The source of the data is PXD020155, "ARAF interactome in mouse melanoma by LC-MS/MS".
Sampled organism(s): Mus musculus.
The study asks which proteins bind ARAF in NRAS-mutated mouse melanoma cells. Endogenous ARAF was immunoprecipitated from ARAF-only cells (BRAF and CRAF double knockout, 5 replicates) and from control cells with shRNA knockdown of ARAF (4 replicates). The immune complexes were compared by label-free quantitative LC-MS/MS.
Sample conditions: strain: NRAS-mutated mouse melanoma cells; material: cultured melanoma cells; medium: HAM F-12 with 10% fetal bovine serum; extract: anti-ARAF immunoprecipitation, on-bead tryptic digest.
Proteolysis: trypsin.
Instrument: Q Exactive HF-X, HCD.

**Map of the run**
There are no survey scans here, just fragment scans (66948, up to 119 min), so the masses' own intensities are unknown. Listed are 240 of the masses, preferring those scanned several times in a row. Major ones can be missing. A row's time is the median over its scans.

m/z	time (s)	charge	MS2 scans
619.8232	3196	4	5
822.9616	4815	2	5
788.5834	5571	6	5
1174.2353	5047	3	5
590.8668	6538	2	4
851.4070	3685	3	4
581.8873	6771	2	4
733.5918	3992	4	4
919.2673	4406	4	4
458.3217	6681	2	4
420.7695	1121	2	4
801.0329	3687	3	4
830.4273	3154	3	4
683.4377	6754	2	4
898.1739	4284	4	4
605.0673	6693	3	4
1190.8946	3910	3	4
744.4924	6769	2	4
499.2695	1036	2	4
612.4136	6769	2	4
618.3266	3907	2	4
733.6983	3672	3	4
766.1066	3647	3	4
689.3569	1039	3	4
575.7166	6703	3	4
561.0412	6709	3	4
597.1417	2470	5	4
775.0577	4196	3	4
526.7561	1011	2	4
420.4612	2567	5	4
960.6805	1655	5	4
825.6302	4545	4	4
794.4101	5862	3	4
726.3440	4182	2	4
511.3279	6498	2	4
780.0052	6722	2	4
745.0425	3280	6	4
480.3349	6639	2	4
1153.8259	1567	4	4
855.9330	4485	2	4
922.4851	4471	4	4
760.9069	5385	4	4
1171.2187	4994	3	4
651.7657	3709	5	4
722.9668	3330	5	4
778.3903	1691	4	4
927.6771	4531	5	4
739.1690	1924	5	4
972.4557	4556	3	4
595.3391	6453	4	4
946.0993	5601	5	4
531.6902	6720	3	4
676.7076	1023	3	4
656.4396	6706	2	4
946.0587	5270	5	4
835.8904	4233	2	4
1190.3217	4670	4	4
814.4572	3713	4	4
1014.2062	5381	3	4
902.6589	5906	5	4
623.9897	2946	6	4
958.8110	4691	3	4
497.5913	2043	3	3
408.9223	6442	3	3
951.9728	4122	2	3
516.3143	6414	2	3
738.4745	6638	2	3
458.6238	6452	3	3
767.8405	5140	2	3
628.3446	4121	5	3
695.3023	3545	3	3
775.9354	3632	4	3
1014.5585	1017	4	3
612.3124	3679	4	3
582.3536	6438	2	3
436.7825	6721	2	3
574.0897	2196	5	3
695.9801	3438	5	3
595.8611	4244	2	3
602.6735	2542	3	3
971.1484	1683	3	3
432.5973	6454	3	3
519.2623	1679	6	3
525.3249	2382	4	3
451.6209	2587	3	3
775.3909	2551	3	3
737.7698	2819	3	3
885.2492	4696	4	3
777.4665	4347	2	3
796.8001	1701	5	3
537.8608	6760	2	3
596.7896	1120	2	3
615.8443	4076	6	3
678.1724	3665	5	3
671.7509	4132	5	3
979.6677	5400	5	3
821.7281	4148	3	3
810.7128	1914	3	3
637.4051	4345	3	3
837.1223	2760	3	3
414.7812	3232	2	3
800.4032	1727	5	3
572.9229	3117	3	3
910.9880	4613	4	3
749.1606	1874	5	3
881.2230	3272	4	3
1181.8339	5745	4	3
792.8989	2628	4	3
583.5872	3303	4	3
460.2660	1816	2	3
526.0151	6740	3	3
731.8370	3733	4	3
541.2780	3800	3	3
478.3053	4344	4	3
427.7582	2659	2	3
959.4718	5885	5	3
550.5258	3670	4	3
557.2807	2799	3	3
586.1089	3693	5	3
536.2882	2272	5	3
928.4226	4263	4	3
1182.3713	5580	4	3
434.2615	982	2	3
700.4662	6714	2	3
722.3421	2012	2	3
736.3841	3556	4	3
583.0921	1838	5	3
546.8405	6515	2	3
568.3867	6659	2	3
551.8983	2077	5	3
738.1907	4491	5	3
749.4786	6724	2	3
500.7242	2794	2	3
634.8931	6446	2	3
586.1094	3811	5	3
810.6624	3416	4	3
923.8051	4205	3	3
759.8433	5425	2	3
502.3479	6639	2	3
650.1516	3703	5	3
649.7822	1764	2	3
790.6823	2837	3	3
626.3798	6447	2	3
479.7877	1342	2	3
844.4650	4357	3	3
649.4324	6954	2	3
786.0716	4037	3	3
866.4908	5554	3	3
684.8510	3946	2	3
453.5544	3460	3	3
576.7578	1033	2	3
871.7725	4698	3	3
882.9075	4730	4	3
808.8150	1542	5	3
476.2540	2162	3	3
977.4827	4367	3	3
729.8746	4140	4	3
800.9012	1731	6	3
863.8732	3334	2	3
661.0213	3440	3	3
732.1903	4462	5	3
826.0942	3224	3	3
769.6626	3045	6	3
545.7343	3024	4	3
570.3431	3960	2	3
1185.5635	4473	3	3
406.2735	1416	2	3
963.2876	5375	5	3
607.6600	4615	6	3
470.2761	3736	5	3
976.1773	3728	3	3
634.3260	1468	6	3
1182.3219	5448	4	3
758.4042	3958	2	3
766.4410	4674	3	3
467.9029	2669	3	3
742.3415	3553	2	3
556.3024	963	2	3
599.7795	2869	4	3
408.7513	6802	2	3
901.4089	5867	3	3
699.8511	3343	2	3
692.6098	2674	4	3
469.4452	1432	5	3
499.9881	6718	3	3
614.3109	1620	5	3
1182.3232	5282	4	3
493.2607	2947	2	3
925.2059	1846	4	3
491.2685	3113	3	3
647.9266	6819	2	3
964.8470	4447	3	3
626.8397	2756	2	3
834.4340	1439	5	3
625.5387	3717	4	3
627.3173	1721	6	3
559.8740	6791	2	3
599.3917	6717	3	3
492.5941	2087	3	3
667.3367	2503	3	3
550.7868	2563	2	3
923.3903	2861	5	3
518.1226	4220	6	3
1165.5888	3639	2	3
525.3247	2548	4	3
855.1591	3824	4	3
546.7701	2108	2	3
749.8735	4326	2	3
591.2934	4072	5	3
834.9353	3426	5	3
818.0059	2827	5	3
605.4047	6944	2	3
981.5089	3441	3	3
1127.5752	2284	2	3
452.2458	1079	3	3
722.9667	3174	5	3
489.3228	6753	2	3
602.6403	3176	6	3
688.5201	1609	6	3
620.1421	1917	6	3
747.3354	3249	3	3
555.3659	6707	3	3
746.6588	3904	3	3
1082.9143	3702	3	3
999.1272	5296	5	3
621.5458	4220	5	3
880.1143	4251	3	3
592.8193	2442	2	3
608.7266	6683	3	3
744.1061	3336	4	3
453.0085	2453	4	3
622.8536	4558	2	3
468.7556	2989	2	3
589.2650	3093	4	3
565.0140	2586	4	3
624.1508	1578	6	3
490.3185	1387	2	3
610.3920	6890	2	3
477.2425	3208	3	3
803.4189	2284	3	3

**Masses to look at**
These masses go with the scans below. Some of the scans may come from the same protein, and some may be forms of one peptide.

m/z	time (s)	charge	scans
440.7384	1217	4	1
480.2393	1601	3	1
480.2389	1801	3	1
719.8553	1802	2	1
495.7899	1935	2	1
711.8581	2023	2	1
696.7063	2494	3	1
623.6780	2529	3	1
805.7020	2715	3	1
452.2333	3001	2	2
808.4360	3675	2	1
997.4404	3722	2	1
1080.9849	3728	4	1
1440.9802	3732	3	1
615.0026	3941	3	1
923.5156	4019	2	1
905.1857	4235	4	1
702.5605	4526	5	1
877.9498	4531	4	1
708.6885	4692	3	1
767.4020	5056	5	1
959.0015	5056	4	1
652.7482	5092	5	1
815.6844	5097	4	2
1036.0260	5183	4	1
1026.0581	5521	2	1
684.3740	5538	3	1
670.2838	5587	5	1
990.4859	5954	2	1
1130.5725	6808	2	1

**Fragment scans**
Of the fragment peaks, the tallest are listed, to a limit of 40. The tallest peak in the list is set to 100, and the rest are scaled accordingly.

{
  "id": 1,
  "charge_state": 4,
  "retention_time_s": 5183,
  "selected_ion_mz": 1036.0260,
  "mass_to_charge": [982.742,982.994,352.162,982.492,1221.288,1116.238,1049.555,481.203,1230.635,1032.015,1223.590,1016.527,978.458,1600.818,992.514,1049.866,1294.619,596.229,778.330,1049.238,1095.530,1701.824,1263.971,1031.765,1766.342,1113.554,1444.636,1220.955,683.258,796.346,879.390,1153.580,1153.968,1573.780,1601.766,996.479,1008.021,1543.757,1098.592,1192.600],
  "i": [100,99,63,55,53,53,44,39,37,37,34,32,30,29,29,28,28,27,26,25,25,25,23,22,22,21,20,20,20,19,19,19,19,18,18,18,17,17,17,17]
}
Shortlist:
  DVHEDSLTVVFENNWQPERQVPFNEVRLPPPPDIK	60%
Protein: RNA-binding protein FXR1 (Fxr1, Q61584), if the peptide is right
Assignments: y(33)(4+) 13C = 982.742, y(33)(4+) 13C2 = 982.994, b(3) = 352.162, y(33)(4+) = 982.492, y(31)(3+) 13C = 1221.288, b(4) = 481.203, precursor-17(4+) 13C = 1032.015, b(9)-18 = 978.458, b(33)(3+) = 1294.619, b(5) = 596.229, b(7)-18 = 778.330, b(10) = 1095.530, y(32)(3+) = 1263.971, precursor-17(4+) = 1031.765, y(31)(3+) = 1220.955, b(6) = 683.258, b(7) = 796.346, b(8)-18 = 879.390, b(9) = 996.479

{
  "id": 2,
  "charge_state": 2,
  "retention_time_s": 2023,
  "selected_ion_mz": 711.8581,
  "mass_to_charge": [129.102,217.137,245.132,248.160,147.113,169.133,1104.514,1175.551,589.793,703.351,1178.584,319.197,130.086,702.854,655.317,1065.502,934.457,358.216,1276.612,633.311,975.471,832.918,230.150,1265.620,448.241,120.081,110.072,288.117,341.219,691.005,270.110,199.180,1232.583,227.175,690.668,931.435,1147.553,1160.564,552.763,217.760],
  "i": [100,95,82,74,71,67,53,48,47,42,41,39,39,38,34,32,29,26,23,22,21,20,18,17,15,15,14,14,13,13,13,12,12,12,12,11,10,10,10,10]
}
Shortlist:
  LMLMSRNEEATK	99%
Protein: RNA-binding protein FXR1 (Fxr1, Q61584)
Assignments: y(1)-18 = 129.102, a(2) = 217.137, b(2) = 245.132, y(2) = 248.160, y(1) = 147.113, b(9) = 1104.514, b(10) = 1175.551, y(10)(2+) = 589.793, precursor-17(2+) = 703.351, y(10) = 1178.584, y(3) = 319.197, y(1)-17 = 130.086, precursor-18(2+) = 702.854, y(11)(2+) = 655.317, y(9) = 1065.502, y(8) = 934.457, b(3) = 358.216, b(11) = 1276.612, b(8) = 975.471, y(2)-18 = 230.150, y(4) = 448.241, a(10) = 1147.553, y(10)-18 = 1160.564, b(9)(2+) = 552.763

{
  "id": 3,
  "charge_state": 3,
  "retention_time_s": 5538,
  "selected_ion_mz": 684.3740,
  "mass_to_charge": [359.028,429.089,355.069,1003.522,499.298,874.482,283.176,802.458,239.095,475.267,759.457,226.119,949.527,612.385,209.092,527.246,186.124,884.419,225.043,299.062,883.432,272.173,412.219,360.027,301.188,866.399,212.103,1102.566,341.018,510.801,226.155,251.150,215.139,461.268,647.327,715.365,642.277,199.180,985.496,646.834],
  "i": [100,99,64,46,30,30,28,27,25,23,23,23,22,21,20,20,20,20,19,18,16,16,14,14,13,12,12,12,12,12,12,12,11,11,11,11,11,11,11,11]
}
Shortlist:
  KARGFLEFVEDFIQVPR	99%
Protein: RNA-binding protein FXR1 (Fxr1, Q61584)
Assignments: y(8) = 1003.522, y(4) = 499.298, y(7) = 874.482, b(7) = 802.458, b(8)(2+) = 475.267, y(6) = 759.457, b(8) = 949.527, y(5) = 612.385, y(3)(2+) = 186.124, y(2) = 272.173, b(11)(2+) = 646.834

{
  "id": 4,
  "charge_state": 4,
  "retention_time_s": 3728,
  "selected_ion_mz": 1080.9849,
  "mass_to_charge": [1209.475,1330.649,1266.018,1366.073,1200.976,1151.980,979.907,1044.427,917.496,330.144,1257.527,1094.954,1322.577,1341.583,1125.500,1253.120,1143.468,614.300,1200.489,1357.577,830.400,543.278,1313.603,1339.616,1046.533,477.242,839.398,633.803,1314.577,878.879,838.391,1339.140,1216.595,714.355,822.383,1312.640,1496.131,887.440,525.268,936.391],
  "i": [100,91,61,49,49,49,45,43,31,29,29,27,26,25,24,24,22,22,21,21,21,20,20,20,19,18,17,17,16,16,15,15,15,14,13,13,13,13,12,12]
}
Shortlist:
  SSISSVLKDPDSNPYSLLDNTESDQTADTDASESHHSTNR	90%
Protein: RNA-binding protein FXR1 (Fxr1, Q61584)
Assignments: y(22)(2+) = 1209.475, b(13) = 1330.649, y(23)(2+) = 1266.018, y(25)(2+) = 1366.073, y(22)-17(2+) = 1200.976, y(21)(2+) = 1151.980, y(18)(2+) = 979.907, y(19)(2+) = 1044.427, b(9) = 917.496, y(23)-17(2+) = 1257.527, y(20)(2+) = 1094.954, y(24)(2+) = 1322.577, y(12) = 1341.583, y(10) = 1125.500, y(21)-17(2+) = 1143.468, y(5) = 614.300, y(22)-18(2+) = 1200.489, y(25)-17(2+) = 1357.577, b(16)-18(2+) = 830.400, b(6)-18 = 543.278, b(13)-17 = 1313.603, y(4) = 477.242, b(16)(2+) = 839.398, y(16)(2+) = 878.879, y(7) = 838.391, b(12) = 1216.595, b(14)(2+) = 714.355, b(13)-18 = 1312.640, y(27)(2+) = 1496.131, b(17)-17(2+) = 887.440, y(17)(2+) = 936.391

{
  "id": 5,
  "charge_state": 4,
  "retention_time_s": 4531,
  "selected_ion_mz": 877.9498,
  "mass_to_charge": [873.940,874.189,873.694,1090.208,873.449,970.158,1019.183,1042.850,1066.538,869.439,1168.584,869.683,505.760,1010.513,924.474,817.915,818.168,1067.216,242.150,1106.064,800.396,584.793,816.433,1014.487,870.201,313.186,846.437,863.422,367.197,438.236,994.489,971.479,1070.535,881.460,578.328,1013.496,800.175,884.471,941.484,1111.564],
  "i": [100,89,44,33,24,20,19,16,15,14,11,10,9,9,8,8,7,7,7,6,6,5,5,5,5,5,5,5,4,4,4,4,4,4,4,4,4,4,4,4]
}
Shortlist:
  QLAAAFHEEFVVREDLMGLAIGTHGSNIQQAR	90%
Protein: RNA-binding protein FXR1 (Fxr1, Q61584)
Assignments: precursor-17(4+) 13C = 873.940, precursor-17(4+) 13C2 = 874.189, precursor-17(4+) = 873.694, y(8) = 873.449, y(11) = 1168.584, y(9)(2+) = 505.760, y(9) = 1010.513, b(2) = 242.150, y(11)(2+) = 584.793, y(7) = 816.433, b(3) = 313.186, b(15)-17(2+) = 863.422, b(4)-17 = 367.197, b(5)-17 = 438.236, b(19)-17(2+) = 1070.535, b(18)-18(2+) = 1013.496, y(18)(2+) = 941.484, y(10) = 1111.564

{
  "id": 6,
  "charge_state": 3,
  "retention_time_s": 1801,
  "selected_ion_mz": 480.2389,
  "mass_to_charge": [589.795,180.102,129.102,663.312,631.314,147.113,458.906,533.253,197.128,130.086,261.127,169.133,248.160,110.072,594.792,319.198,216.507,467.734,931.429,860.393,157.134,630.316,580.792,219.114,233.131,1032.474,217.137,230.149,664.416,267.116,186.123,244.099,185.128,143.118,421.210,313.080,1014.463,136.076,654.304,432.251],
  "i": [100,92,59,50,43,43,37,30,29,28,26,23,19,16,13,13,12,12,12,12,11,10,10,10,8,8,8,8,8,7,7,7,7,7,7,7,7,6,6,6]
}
Compared with scan 2, the neutral mass is about 15.99 Da heavier. Recurring here: that scan's y(1), y(2), y(3) and y(10)(2+). Shifted by that mass, divided by the ion's charge: that scan's b(2) to 261.127, y(11)(2+) to 663.312.
Shortlist:
  LM[Oxidation]LMSRNEEATK	99%
Protein: RNA-binding protein FXR1 (Fxr1, Q61584)
Assignments: y(10)(2+) = 589.795, y(1)-18 = 129.102, y(11)(2+) = 663.312, y(11)-64(2+) = 631.314, y(1) = 147.113, precursor-64(3+) = 458.906, y(9)(2+) = 533.253, b(2)-64 = 197.128, y(1)-17 = 130.086, b(2) = 261.127, y(2) = 248.160, y(3) = 319.198, y(8)(2+) = 467.734, y(10)-18(2+) = 580.792, a(2) = 233.131, y(2)-18 = 230.149, y(11)-18(2+) = 654.304

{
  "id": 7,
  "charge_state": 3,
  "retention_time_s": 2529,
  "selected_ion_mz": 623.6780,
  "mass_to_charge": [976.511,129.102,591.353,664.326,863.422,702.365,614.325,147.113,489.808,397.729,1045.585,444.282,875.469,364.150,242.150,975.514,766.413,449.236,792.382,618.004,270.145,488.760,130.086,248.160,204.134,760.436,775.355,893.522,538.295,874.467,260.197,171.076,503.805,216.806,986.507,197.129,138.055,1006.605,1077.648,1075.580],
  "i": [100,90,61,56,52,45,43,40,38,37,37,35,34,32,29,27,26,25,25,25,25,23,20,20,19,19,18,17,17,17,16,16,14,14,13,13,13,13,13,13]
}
Shortlist:
  [Gln->pyro-Glu]-QIIKGRDVIAQSQSGTGK	99%
Protein: Eukaryotic initiation factor 4A-III (Eif4a3, Q91VC3)
Assignments: y(10) = 976.511, y(1)-18 = 129.102, y(7) = 664.326, y(9) = 863.422, y(14)(2+) = 702.365, y(1) = 147.113, b(7)(2+) = 397.729, y(15)(2+) = 766.413, y(5) = 449.236, y(8) = 792.382, precursor-17(3+) = 618.004, y(10)(2+) = 488.760, y(1)-17 = 130.086, y(2) = 204.134, y(8)-17 = 775.355, b(8) = 893.522, y(11)(2+) = 538.295, b(9)(2+) = 503.805, a(2) = 197.129, b(9) = 1006.605, b(10) = 1077.648, y(11) = 1075.580

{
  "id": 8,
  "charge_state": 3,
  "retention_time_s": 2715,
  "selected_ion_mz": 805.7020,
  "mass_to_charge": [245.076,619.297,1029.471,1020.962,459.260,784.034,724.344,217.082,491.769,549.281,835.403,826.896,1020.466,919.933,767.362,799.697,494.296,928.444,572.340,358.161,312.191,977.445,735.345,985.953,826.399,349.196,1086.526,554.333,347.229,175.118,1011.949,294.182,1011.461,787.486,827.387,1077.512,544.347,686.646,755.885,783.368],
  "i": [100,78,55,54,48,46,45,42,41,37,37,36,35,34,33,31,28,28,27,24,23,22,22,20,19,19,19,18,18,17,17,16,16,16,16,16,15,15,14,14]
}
Shortlist:
  DELSDWSLAGEDDRETRHQR	99%
Protein: RNA-binding protein FXR1 (Fxr1, Q61584)
Assignments: b(2) = 245.076, y(17)(2+) = 1029.471, y(17)-17(2+) = 1020.962, y(18)(3+) = 724.344, a(2) = 217.082, y(7)(2+) = 491.769, y(8)(2+) = 549.281, y(14)(2+) = 835.403, y(14)-17(2+) = 826.896, y(17)-18(2+) = 1020.466, y(15)-17(2+) = 919.933, y(19)(3+) = 767.362, precursor-18(3+) = 799.697, y(15)(2+) = 928.444, b(3) = 358.161, y(16)-17(2+) = 977.445, y(12)(2+) = 735.345, y(16)(2+) = 985.953, y(14)-18(2+) = 826.399, y(5)(2+) = 349.196, y(1) = 175.118, y(17)(3+) = 686.646, y(13)-17(2+) = 783.368

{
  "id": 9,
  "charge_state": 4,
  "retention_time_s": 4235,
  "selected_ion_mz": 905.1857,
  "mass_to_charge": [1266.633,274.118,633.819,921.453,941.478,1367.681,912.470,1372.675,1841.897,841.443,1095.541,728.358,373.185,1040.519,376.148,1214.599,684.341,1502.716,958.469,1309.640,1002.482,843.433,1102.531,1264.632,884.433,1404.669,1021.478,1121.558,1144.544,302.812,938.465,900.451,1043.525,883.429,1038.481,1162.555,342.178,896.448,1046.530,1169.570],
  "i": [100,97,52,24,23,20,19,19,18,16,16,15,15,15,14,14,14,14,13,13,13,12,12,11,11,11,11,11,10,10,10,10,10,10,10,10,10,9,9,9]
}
Shortlist:
  SWVNQMESQTGEASKLPYDVTPEQALSHEEVK	90%
Protein: Ras GTPase-activating-like protein IQGAP1 (Iqgap1, Q9JKF1)
Assignments: y(11) = 1266.633, b(2) = 274.118, y(11)(2+) = 633.819, y(16)(2+) = 921.453, y(12) = 1367.681, y(8) = 912.470, y(16) = 1841.897, y(7) = 841.443, y(6) = 728.358, b(3) = 373.185, y(9) = 1040.519, int(PYD) = 376.148, y(12)(2+) = 684.341, y(23)(3+) = 843.433, y(23)(2+) = 1264.632, y(31)(4+) = 883.429, int(VNQ) = 342.178, y(10) = 1169.570

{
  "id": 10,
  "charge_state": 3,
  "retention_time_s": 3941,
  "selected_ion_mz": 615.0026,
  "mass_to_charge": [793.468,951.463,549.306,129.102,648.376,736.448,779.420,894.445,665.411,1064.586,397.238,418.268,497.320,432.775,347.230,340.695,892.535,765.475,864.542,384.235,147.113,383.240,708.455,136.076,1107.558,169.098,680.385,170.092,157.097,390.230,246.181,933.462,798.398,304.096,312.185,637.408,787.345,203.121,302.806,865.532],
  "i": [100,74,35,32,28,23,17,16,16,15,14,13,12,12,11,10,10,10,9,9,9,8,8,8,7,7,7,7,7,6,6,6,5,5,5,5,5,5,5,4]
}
Shortlist:
  LNRLPAAGVGDMVMATVK	99%
Protein: Large ribosomal subunit protein uL14 (Rpl23, P62830)
Assignments: b(8) = 793.468, y(9) = 951.463, y(5) = 549.306, y(1)-18 = 129.102, y(6) = 648.376, b(7) = 736.448, y(7) = 779.420, y(8) = 894.445, b(6) = 665.411, b(11) = 1064.586, b(8)(2+) = 397.238, y(4) = 418.268, b(4) = 497.320, y(3) = 347.230, b(9) = 892.535, a(8) = 765.475, a(9) = 864.542, b(3) = 384.235, y(1) = 147.113, a(7) = 708.455, y(11) = 1107.558, int(PA) = 169.098, int(GV) = 157.097, y(2) = 246.181, y(9)-18 = 933.462, int(GDM) = 304.096

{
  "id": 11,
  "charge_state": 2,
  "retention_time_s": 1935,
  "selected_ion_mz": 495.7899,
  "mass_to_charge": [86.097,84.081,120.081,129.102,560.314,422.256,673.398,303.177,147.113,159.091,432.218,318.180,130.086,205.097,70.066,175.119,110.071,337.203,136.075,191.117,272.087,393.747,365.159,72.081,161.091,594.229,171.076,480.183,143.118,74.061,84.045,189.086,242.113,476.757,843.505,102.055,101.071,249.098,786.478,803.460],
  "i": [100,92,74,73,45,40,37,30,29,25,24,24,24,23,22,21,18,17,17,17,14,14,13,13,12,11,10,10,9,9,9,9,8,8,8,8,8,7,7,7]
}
Shortlist:
  FGILKEQR	99%
Protein: UAP56-interacting factor (Fyttd1, Q91Z49)
Assignments: immonium L/I = 86.097, immonium K-17 = 84.081, immonium F = 120.081, y(4) = 560.314, y(7)(2+) = 422.256, y(5) = 673.398, y(2) = 303.177, y(3) = 432.218, b(3) = 318.180, b(2) = 205.097, y(1) = 175.119, y(5)(2+) = 337.203, y(6)(2+) = 393.747, immonium E-18 = 84.045, y(7) = 843.505, immonium E = 102.055, immonium Q = 101.071, y(6) = 786.478

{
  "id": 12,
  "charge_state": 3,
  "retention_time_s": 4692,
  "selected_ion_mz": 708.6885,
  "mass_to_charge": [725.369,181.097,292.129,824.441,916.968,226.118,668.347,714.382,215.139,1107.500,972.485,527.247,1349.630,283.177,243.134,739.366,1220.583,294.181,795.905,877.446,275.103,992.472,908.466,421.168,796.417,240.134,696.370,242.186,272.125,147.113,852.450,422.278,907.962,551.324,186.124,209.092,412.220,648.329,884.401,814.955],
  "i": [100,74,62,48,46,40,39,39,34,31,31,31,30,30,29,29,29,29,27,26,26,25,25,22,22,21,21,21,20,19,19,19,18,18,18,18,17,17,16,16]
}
Shortlist:
  YQEILKELDDYYEKFK	99%
Protein: Inhibitor of growth protein 1 (Ing1, Q9QXV3)
Assignments: b(2) = 292.129, y(14)(2+) = 916.968, y(5) = 714.382, int(EI-28) = 215.139, y(8) = 1107.500, y(15)-17(2+) = 972.485, y(10) = 1349.630, int(EI) = 243.134, y(11)(2+) = 739.366, y(9) = 1220.583, y(2) = 294.181, y(12)(2+) = 795.905, y(6) = 877.446, b(2)-17 = 275.103, y(7) = 992.472, y(14)-18(2+) 13C = 908.466, b(3) = 421.168, y(5)-18 = 696.370, int(LK) = 242.186, y(1) = 147.113, y(13)(2+) = 852.450, y(3) = 422.278, y(14)-18(2+) = 907.962, y(4) = 551.324

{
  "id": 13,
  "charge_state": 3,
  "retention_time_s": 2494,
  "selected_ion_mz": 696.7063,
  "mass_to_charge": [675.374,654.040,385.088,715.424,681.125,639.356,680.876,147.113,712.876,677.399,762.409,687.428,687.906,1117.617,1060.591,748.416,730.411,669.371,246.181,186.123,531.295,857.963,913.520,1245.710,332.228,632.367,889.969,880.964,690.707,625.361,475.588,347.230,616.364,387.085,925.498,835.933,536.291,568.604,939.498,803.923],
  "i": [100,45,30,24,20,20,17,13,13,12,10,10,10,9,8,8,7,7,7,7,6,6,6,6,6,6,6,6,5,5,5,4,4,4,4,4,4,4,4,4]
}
Compared with scan 10, the neutral mass is about 245.11 Da heavier. Recurring here: scan 10's y(1), y(2) and y(3).
Shortlist:
  GRLNRLPAAGVGDM[Oxidation]VM[Oxidation]ATVK	90%
Protein: Large ribosomal subunit protein uL14 (Rpl23, P62830)
Assignments: precursor-64(3+) = 675.374, b(13)(2+) = 639.356, y(1) = 147.113, b(14)(2+) = 712.876, b(15)(2+) = 762.409, y(2) = 246.181, precursor-18(3+) = 690.707, y(3) = 347.230, b(16)(2+) = 835.933
Probable co-eluting peptide: RFVNVVPTFGKK (2+), giving y(3) = 332.228, y(6) = 677.399, b(6) = 715.424, b(8) = 913.520, b(9) = 1060.591, b(10) = 1117.617, b(11) = 1245.710

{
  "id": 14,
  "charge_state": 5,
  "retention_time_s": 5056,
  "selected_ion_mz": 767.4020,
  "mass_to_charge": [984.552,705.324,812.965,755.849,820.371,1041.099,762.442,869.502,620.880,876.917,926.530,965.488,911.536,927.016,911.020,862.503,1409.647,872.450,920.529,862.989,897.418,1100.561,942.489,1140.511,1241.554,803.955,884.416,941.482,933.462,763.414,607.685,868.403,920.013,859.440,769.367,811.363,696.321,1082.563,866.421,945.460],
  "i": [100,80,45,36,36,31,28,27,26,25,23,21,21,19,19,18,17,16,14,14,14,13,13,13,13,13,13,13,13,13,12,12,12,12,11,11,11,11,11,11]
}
Shortlist:
  RLIVDVIRFQPGETLTEILETPATNEQEAEHQR	90%
Protein: Ras GTPase-activating-like protein IQGAP1 (Iqgap1, Q9JKF1)
Assignments: b(17)(2+) = 984.552, y(12)(2+) = 705.324, b(14)(2+) = 812.965, y(13)(2+) = 755.849, y(14)(2+) = 820.371, b(18)(2+) = 1041.099, b(13)(2+) = 762.442, b(15)(2+) = 869.502, b(10)(2+) = 620.880, y(15)(2+) = 876.917, b(16)-18(2+) = 911.020, y(12) = 1409.647, y(7) = 897.418, y(9) = 1140.511, y(10) = 1241.554, b(14)-18(2+) = 803.955, y(16)(2+) = 933.462, y(15)-17(2+) = 868.403, y(6) = 769.367, y(14)-18(2+) = 811.363, y(12)-18(2+) = 696.321

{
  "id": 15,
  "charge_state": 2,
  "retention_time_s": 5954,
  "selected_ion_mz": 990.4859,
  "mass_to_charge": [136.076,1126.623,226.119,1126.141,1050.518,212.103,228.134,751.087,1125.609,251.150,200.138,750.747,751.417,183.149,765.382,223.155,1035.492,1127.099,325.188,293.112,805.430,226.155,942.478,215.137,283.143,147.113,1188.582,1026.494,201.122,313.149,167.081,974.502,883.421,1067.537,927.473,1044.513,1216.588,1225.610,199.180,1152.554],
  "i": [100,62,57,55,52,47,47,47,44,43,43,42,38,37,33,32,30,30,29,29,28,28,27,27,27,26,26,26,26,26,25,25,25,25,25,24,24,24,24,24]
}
Shortlist: no reliable match

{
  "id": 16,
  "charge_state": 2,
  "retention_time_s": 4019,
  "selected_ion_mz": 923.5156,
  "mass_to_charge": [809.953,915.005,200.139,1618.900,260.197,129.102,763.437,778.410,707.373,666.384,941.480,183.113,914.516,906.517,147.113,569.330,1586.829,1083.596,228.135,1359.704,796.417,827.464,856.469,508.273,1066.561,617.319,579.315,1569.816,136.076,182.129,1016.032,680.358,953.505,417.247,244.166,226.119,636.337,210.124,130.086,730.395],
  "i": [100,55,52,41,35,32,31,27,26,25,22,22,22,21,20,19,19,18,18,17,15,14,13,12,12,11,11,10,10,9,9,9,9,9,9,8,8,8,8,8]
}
Shortlist:
  QVPFNEVRLPPPPDIK	90%
Protein: RNA-binding protein FXR1 (Fxr1, Q61584)
Assignments: y(14)(2+) = 809.953, precursor-17(2+) = 915.005, a(2) = 200.139, y(14) = 1618.900, y(2) = 260.197, y(1)-18 = 129.102, y(7) = 763.437, y(6) = 666.384, precursor-18(2+) = 914.516, y(1) = 147.113, y(5) = 569.330, b(14) = 1586.829, b(9) = 1083.596, b(2) = 228.135, b(9)-17 = 1066.561, b(14)-17 = 1569.816, b(2)-18 = 210.124, y(1)-17 = 130.086

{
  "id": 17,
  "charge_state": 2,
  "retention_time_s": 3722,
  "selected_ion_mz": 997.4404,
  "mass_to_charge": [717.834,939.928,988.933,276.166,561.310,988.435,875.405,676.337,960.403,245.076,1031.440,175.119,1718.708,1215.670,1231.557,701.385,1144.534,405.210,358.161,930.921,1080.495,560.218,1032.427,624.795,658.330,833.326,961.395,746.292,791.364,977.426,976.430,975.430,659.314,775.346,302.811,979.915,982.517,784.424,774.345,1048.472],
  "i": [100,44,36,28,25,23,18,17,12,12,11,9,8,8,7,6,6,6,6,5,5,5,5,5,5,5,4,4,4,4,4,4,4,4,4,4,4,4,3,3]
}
Relative to scan 8, the neutral mass is about 421.22 Da lighter. Shared peaks include scan 8's b(2), b(3) and y(1). Moved by the same mass, divided by the ion's charge: that scan's y(14)(2+) to 624.795 (y(11)(2+) here), y(15)(2+) to 717.834 (y(12)(2+) here), y(16)(2+) to 775.346 (y(13)(2+) here).
Shortlist:
  DELSDWSLAGEDDRETR	99%
Protein: RNA-binding protein FXR1 (Fxr1, Q61584)
Assignments: y(12)(2+) = 717.834, y(16)(2+) = 939.928, precursor-17(2+) = 988.933, y(2) = 276.166, y(4) = 561.310, precursor-18(2+) = 988.435, y(15)(2+) = 875.405, y(5) = 676.337, y(8)-17 = 960.403, b(2) = 245.076, y(9)-17 = 1031.440, y(1) = 175.119, b(15) = 1718.708, y(11)-17 = 1231.557, y(10)-17 = 1144.534, y(3) = 405.210, b(3) = 358.161, y(16)-18(2+) = 930.921, b(5) = 560.218, y(11)(2+) = 624.795, y(5)-18 = 658.330, b(7) = 833.326, b(6) = 746.292, y(6) = 791.364, y(8) = 977.426, y(5)-17 = 659.314, y(13)(2+) = 775.346, y(6)-17 = 774.345, y(9) = 1048.472

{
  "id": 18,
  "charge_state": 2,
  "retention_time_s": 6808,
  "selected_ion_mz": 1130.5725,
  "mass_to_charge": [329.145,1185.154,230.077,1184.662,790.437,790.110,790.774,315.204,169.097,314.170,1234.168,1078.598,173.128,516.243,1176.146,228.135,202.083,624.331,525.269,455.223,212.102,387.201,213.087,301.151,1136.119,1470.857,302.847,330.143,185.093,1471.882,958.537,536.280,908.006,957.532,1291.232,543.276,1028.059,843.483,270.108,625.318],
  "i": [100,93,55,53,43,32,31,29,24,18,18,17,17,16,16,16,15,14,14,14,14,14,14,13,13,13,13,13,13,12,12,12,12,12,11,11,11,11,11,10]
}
Shortlist: unassigned

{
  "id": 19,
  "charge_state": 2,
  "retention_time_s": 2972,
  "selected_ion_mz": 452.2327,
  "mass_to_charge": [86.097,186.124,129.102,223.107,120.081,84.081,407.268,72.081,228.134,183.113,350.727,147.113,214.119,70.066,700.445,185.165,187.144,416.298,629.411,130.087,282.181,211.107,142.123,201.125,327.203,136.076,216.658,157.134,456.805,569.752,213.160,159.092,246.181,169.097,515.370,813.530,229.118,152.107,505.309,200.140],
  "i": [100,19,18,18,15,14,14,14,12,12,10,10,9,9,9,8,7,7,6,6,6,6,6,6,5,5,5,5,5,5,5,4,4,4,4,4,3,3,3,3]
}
Shortlist:
  LDWQDVK	95%
Protein: Small ribosomal subunit protein uS5m (Mrps5, Q99N87)
Assignments: immonium L/I = 86.097, y(1)-18 = 129.102, immonium K-17 = 84.081, immonium V = 72.081, y(1) = 147.113, y(1)-17 = 130.087, b(2)-18 = 211.107, a(2) = 201.125, immonium W = 159.092, y(2) = 246.181, b(2) = 229.118

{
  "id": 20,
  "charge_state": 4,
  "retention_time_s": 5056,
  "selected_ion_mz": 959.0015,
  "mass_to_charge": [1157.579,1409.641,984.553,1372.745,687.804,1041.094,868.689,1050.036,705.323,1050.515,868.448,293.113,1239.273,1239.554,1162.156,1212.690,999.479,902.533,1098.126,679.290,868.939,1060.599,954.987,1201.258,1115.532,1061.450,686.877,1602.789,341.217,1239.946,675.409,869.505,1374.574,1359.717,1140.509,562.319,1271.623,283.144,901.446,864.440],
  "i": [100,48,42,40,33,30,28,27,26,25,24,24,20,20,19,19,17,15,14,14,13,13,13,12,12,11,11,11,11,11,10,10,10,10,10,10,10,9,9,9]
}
Same neutral mass as scan 14, at another charge and at about the same time. The peaks in common include scan 14's b(15)(2+), b(17)(2+), b(18)(2+), y(9), y(12) and y(12)(2+).
Shortlist:
  RLIVDVIRFQPGETLTEILETPATNEQEAEHQR	60%
Protein: Ras GTPase-activating-like protein IQGAP1 (Iqgap1, Q9JKF1), if the peptide is right
Assignments: y(12) = 1409.641, b(17)(2+) = 984.553, b(18)(2+) = 1041.094, y(12)(2+) = 705.323, b(20)(2+) = 1162.156, b(21)(2+) = 1212.690, b(15)(2+) = 869.505, y(9) = 1140.509

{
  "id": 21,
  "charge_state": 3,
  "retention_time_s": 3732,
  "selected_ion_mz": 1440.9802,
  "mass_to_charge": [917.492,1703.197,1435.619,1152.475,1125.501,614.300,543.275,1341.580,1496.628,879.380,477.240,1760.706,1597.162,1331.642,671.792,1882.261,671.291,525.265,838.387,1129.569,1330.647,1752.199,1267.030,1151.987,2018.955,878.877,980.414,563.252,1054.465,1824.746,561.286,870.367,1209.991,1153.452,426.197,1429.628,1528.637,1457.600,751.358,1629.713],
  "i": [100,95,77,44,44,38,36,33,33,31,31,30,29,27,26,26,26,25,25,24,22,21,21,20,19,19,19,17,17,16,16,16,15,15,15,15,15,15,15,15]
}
Same neutral mass as scan 4, in a different charge state and at about the same time. Recurring here: that scan's b(9), b(13), y(4), y(5), y(7), y(10), y(12) and y(16)(2+).
Shortlist:
  SSISSVLKDPDSNPYSLLDNTESDQTADTDASESHHSTNR	90%
Protein: RNA-binding protein FXR1 (Fxr1, Q61584)
Assignments: b(9) = 917.492, y(10) = 1125.501, y(5) = 614.300, b(6)-18 = 543.275, y(12) = 1341.580, y(16)(2+) 13C = 879.380, y(4) = 477.240, b(13) 13C = 1331.642, y(12)(2+) 13C = 671.792, y(12)(2+) = 671.291, y(7) = 838.387, b(11) = 1129.569, b(13) = 1330.647, y(16)(2+) = 878.877, y(10)(2+) = 563.252, y(9) = 1054.465, b(6) = 561.286, y(16)-17(2+) = 870.367, y(6) = 751.358

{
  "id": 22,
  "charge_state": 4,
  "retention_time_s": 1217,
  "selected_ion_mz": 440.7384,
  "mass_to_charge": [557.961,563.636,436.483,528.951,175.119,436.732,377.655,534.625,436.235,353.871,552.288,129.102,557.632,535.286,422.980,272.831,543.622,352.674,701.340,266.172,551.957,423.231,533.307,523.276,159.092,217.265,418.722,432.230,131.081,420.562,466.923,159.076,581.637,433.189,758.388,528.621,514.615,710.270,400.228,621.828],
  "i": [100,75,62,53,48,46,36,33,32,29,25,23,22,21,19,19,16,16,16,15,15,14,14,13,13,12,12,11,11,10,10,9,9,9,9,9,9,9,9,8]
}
Shortlist: unassigned

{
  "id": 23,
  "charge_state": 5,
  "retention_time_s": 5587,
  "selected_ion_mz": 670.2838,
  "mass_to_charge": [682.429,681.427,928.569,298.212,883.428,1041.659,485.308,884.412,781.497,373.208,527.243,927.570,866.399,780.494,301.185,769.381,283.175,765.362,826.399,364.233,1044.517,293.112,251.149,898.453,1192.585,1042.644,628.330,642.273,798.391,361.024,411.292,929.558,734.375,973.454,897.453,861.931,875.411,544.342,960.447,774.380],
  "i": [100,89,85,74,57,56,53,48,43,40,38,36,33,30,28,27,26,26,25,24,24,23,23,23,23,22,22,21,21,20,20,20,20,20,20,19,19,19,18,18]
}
Shortlist: unidentified

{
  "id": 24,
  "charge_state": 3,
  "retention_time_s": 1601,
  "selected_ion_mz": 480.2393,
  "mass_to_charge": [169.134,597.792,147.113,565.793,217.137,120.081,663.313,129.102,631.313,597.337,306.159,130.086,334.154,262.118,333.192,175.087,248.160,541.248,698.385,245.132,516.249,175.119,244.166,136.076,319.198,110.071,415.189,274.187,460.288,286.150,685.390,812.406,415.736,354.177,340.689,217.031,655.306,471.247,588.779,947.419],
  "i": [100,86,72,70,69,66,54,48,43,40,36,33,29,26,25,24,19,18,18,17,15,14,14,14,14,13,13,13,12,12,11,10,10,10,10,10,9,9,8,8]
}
Same precursor as scan 6, but 3 min earlier. A modification may sit on another residue here, which would move the fragments between the two sites. Shared peaks include that scan's y(1), y(2), y(3) and y(11)(2+).
Shortlist:
  LMLM[Oxidation]SRNEEATK	99%
Protein: RNA-binding protein FXR1 (Fxr1, Q61584)
Assignments: y(10)(2+) = 597.792, y(1) = 147.113, y(10)-64(2+) = 565.793, a(2) = 217.137, y(11)(2+) = 663.313, y(1)-18 = 129.102, y(11)-64(2+) = 631.313, y(1)-17 = 130.086, y(2) = 248.160, y(9)(2+) = 541.248, b(2) = 245.132, y(3) = 319.198

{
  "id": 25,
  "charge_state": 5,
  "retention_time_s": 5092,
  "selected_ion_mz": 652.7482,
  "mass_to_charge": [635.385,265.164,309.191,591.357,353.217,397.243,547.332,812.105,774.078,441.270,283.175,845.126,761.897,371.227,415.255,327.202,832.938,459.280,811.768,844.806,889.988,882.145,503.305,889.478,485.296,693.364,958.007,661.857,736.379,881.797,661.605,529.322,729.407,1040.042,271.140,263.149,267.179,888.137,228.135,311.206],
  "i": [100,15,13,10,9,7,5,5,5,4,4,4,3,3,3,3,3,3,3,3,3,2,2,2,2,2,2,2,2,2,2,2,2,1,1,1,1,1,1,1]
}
Shortlist:
  ESIGNVQVLLEYHIAYLKEVEQLRMER	90%
Protein: RNA-binding protein FXR1 (Fxr1, Q61584)
Assignments: y(19)(3+) 13C = 812.105, y(18)(3+) = 774.078, y(13)(2+) = 832.938, y(19)(3+) = 811.768, y(20)(3+) = 844.806, y(14)(2+) = 889.478, y(16)(3+) = 693.364, y(15)(2+) = 958.007, y(17)(3+) = 736.379

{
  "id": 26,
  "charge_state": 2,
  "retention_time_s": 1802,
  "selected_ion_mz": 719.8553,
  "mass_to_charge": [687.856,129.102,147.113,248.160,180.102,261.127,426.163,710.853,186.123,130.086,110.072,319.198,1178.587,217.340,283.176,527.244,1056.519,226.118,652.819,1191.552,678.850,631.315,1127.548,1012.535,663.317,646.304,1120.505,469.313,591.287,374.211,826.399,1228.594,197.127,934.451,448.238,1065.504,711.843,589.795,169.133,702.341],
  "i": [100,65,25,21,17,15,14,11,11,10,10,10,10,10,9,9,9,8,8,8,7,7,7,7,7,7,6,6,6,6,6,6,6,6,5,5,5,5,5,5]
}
The same neutral mass as scan 24, in a different charge state, but 3 min later. A modification may sit on another residue here, which would move the fragments between the two sites. Recurring here: scan 24's y(1), y(2), y(3) and y(11)(2+).
Shortlist:
  LM[Oxidation]LMSRNEEATK	99%
Protein: RNA-binding protein FXR1 (Fxr1, Q61584)
Assignments: precursor-64(2+) = 687.856, y(1)-18 = 129.102, y(1) = 147.113, y(2) = 248.160, b(2) = 261.127, precursor-18(2+) = 710.853, y(1)-17 = 130.086, y(3) = 319.198, y(10) = 1178.587, b(9)-64 = 1056.519, b(10) = 1191.552, y(11)-64(2+) = 631.315, b(10)-64 = 1127.548, y(11)(2+) = 663.317, b(9) = 1120.505, b(3) = 374.211, b(11)-64 = 1228.594, b(2)-64 = 197.127, y(8) = 934.451, y(4) = 448.238, y(9) = 1065.504, y(10)(2+) = 589.795

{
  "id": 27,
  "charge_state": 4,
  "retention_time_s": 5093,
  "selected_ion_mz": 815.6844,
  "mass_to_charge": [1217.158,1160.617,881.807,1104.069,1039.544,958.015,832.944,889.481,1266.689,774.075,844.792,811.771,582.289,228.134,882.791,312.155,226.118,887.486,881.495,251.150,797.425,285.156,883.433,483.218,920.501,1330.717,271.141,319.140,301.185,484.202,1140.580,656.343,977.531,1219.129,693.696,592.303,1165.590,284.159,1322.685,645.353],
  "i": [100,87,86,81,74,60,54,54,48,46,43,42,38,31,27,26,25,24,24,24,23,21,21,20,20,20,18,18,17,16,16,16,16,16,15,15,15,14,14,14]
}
Same neutral mass as scan 25, in a different charge state and at about the same time. The peaks in common include that scan's y(13)(2+), y(14)(2+), y(15)(2+), y(18)(3+), y(19)(3+) and y(20)(3+).
Shortlist:
  ESIGNVQVLLEYHIAYLKEVEQLRMER	90%
Protein: RNA-binding protein FXR1 (Fxr1, Q61584)
Assignments: y(19)(2+) = 1217.158, y(18)(2+) = 1160.617, y(17)(2+) = 1104.069, y(16)(2+) = 1039.544, y(15)(2+) = 958.015, y(13)(2+) = 832.944, y(14)(2+) = 889.481, y(20)(2+) = 1266.689, y(18)(3+) = 774.075, y(20)(3+) = 844.792, y(19)(3+) = 811.771, b(6)-18 = 582.289, int(VQ) = 228.134, b(3)-18 = 312.155, y(21)(3+) = 887.486, int(HI) = 251.150, y(12)(2+) = 797.425, int(IGN) = 285.156, b(5)-18 = 483.218, y(22)(3+) = 920.501, y(21)(2+) = 1330.717, int(GNV) = 271.141, b(5)-17 = 484.202, y(24)(3+) = 977.531

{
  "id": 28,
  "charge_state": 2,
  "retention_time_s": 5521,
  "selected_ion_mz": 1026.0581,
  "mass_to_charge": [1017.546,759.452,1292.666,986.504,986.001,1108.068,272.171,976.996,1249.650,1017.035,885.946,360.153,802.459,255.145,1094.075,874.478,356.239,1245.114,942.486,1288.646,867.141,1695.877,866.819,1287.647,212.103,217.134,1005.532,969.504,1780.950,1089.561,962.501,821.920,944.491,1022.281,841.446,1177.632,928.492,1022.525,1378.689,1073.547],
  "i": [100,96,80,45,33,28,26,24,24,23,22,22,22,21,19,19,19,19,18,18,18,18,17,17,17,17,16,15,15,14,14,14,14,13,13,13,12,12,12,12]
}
The same neutral mass as scan 3, in a different charge state and at about the same time. Recurring here: scan 3's b(7), y(2), y(6) and y(7).
Shortlist:
  KARGFLEFVEDFIQVPR	90%
Protein: RNA-binding protein FXR1 (Fxr1, Q61584)
Assignments: precursor-17(2+) = 1017.546, y(6) = 759.452, b(11) = 1292.666, y(8)-17 = 986.504, y(2) = 272.171, y(10) = 1249.650, precursor-18(2+) = 1017.035, b(7) = 802.459, y(2)-17 = 255.145, y(7) = 874.478, b(3) = 356.239, y(14) = 1695.877, b(10) = 1177.632, y(11) = 1378.689

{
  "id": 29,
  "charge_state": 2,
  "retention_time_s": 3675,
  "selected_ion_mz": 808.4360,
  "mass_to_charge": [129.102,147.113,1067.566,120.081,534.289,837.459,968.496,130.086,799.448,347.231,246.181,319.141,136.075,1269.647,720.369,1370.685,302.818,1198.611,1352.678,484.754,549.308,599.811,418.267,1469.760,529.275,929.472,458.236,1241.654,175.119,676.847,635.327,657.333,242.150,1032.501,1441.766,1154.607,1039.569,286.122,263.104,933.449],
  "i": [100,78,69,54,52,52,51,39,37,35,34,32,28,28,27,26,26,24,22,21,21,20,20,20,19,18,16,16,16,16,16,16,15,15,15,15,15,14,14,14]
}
Against scan 10, the neutral mass is about 227.13 Da lighter. The peaks in common include that scan's y(1), y(2), y(3), y(4) and y(5). Shifted by that mass: that scan's b(11) to 837.459 (b(9) here).
Shortlist:
  RLPAAGVGDMVMATVK	90%
Protein: Large ribosomal subunit protein uL14 (Rpl23, P62830)
Assignments: y(1)-18 = 129.102, y(1) = 147.113, b(11) = 1067.566, b(11)(2+) = 534.289, b(9) = 837.459, b(10) = 968.496, y(1)-17 = 130.086, y(3) = 347.231, y(2) = 246.181, b(13) = 1269.647, b(14) = 1370.685, b(12) = 1198.611, b(14)-18 = 1352.678, b(10)(2+) = 484.754, y(5) = 549.308, b(12)(2+) = 599.811, y(4) = 418.267, b(15) = 1469.760, a(13) = 1241.654, b(14)-18(2+) = 676.847, b(13)(2+) = 635.327, y(15)-18 = 1441.766, a(11) = 1039.569, y(9)-18 = 933.449

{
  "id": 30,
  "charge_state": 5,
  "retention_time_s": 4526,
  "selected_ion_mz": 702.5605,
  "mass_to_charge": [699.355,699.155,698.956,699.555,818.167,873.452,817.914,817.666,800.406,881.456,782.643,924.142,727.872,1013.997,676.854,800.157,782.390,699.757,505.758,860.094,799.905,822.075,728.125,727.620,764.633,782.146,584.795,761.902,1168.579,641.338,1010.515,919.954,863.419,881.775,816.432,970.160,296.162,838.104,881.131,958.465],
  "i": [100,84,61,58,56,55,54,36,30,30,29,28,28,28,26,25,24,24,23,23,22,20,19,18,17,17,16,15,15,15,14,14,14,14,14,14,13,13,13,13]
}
The same neutral mass as scan 5, in a different charge state and at about the same time. Recurring here: scan 5's y(7), y(8), y(9), y(9)(2+), y(11) and y(11)(2+).
Shortlist:
  QLAAAFHEEFVVREDLMGLAIGTHGSNIQQAR	90%
Protein: RNA-binding protein FXR1 (Fxr1, Q61584)
Assignments: precursor-17(5+) 13C = 699.355, precursor-17(5+) = 699.155, precursor-18(5+) = 698.956, precursor-17(5+) 13C2 = 699.555, y(8) = 873.452, y(25)(3+) = 924.142, b(18)-17(2+) = 1013.997, y(13)(2+) = 676.854, precursor-17(5+) 13C3 = 699.757, y(9)(2+) = 505.758, y(11)(2+) = 584.795, y(15)(2+) = 761.902, y(11) = 1168.579, y(12)(2+) = 641.338, y(9) = 1010.515, b(16)-17(2+) = 919.954, b(15)-17(2+) = 863.419, y(7) = 816.432, b(3)-17 = 296.162, y(23)(3+) = 838.104, y(24)(3+) = 881.131

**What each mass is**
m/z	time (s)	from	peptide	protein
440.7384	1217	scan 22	unlabelled	-
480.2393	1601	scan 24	LMLM[Oxidation]SRNEEATK	Fxr1
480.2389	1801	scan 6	LM[Oxidation]LMSRNEEATK	Fxr1
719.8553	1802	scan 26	LM[Oxidation]LMSRNEEATK	Fxr1
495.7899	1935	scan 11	FGILKEQR	Fyttd1
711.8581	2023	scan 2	LMLMSRNEEATK	Fxr1
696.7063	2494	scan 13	GRLNRLPAAGVGDM[Oxidation]VM[Oxidation]ATVK	Rpl23
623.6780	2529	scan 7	[Gln->pyro-Glu]-QIIKGRDVIAQSQSGTGK	Eif4a3
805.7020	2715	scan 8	DELSDWSLAGEDDRETRHQR	Fxr1
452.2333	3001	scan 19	LDWQDVK	Mrps5
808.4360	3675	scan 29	RLPAAGVGDMVMATVK	Rpl23
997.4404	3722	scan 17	DELSDWSLAGEDDRETR	Fxr1
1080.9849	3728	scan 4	SSISSVLKDPDSNPYSLLDNTESDQTADTDASESHHSTNR	Fxr1
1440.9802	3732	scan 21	SSISSVLKDPDSNPYSLLDNTESDQTADTDASESHHSTNR	Fxr1
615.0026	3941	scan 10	LNRLPAAGVGDMVMATVK	Rpl23
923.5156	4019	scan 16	QVPFNEVRLPPPPDIK	Fxr1
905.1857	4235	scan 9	SWVNQMESQTGEASKLPYDVTPEQALSHEEVK	Iqgap1
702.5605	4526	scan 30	QLAAAFHEEFVVREDLMGLAIGTHGSNIQQAR	Fxr1
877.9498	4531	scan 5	QLAAAFHEEFVVREDLMGLAIGTHGSNIQQAR	Fxr1
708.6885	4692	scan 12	YQEILKELDDYYEKFK	Ing1
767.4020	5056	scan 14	RLIVDVIRFQPGETLTEILETPATNEQEAEHQR	Iqgap1
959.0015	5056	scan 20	RLIVDVIRFQPGETLTEILETPATNEQEAEHQR (uncertain)	Iqgap1, if the peptide is right
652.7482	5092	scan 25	ESIGNVQVLLEYHIAYLKEVEQLRMER	Fxr1
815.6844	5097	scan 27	ESIGNVQVLLEYHIAYLKEVEQLRMER	Fxr1
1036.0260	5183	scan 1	DVHEDSLTVVFENNWQPERQVPFNEVRLPPPPDIK (uncertain)	Fxr1, if the peptide is right
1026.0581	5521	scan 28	KARGFLEFVEDFIQVPR	Fxr1
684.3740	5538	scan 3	KARGFLEFVEDFIQVPR	Fxr1
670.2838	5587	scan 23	unlabelled	-
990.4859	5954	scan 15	unlabelled	-
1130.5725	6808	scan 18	unlabelled	-

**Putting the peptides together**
- Scans 2, 3, 4, 5, 6, 8, 16, 17, 21, 24, 25, 26, 27, 28 and 30: 8 peptides of RNA-binding protein FXR1 (Fxr1, Q61584). These scans cover residues 41-56, 196-207, 214-245, 274-290, 342-368, 446-465 and 492-531 of its 677 residues. Scan 1 may belong here too.
- Scans 9 and 14: 2 peptides of Ras GTPase-activating-like protein IQGAP1 (Iqgap1, Q9JKF1). These scans cover residues 1097-1128 and 1390-1422 of its 1657 residues. Scan 20 may belong here too.
- Scans 10, 13 and 29: 3 peptides of Large ribosomal subunit protein uL14 (Rpl23, P62830). These scans cover residues 47-66 of its 140 residues.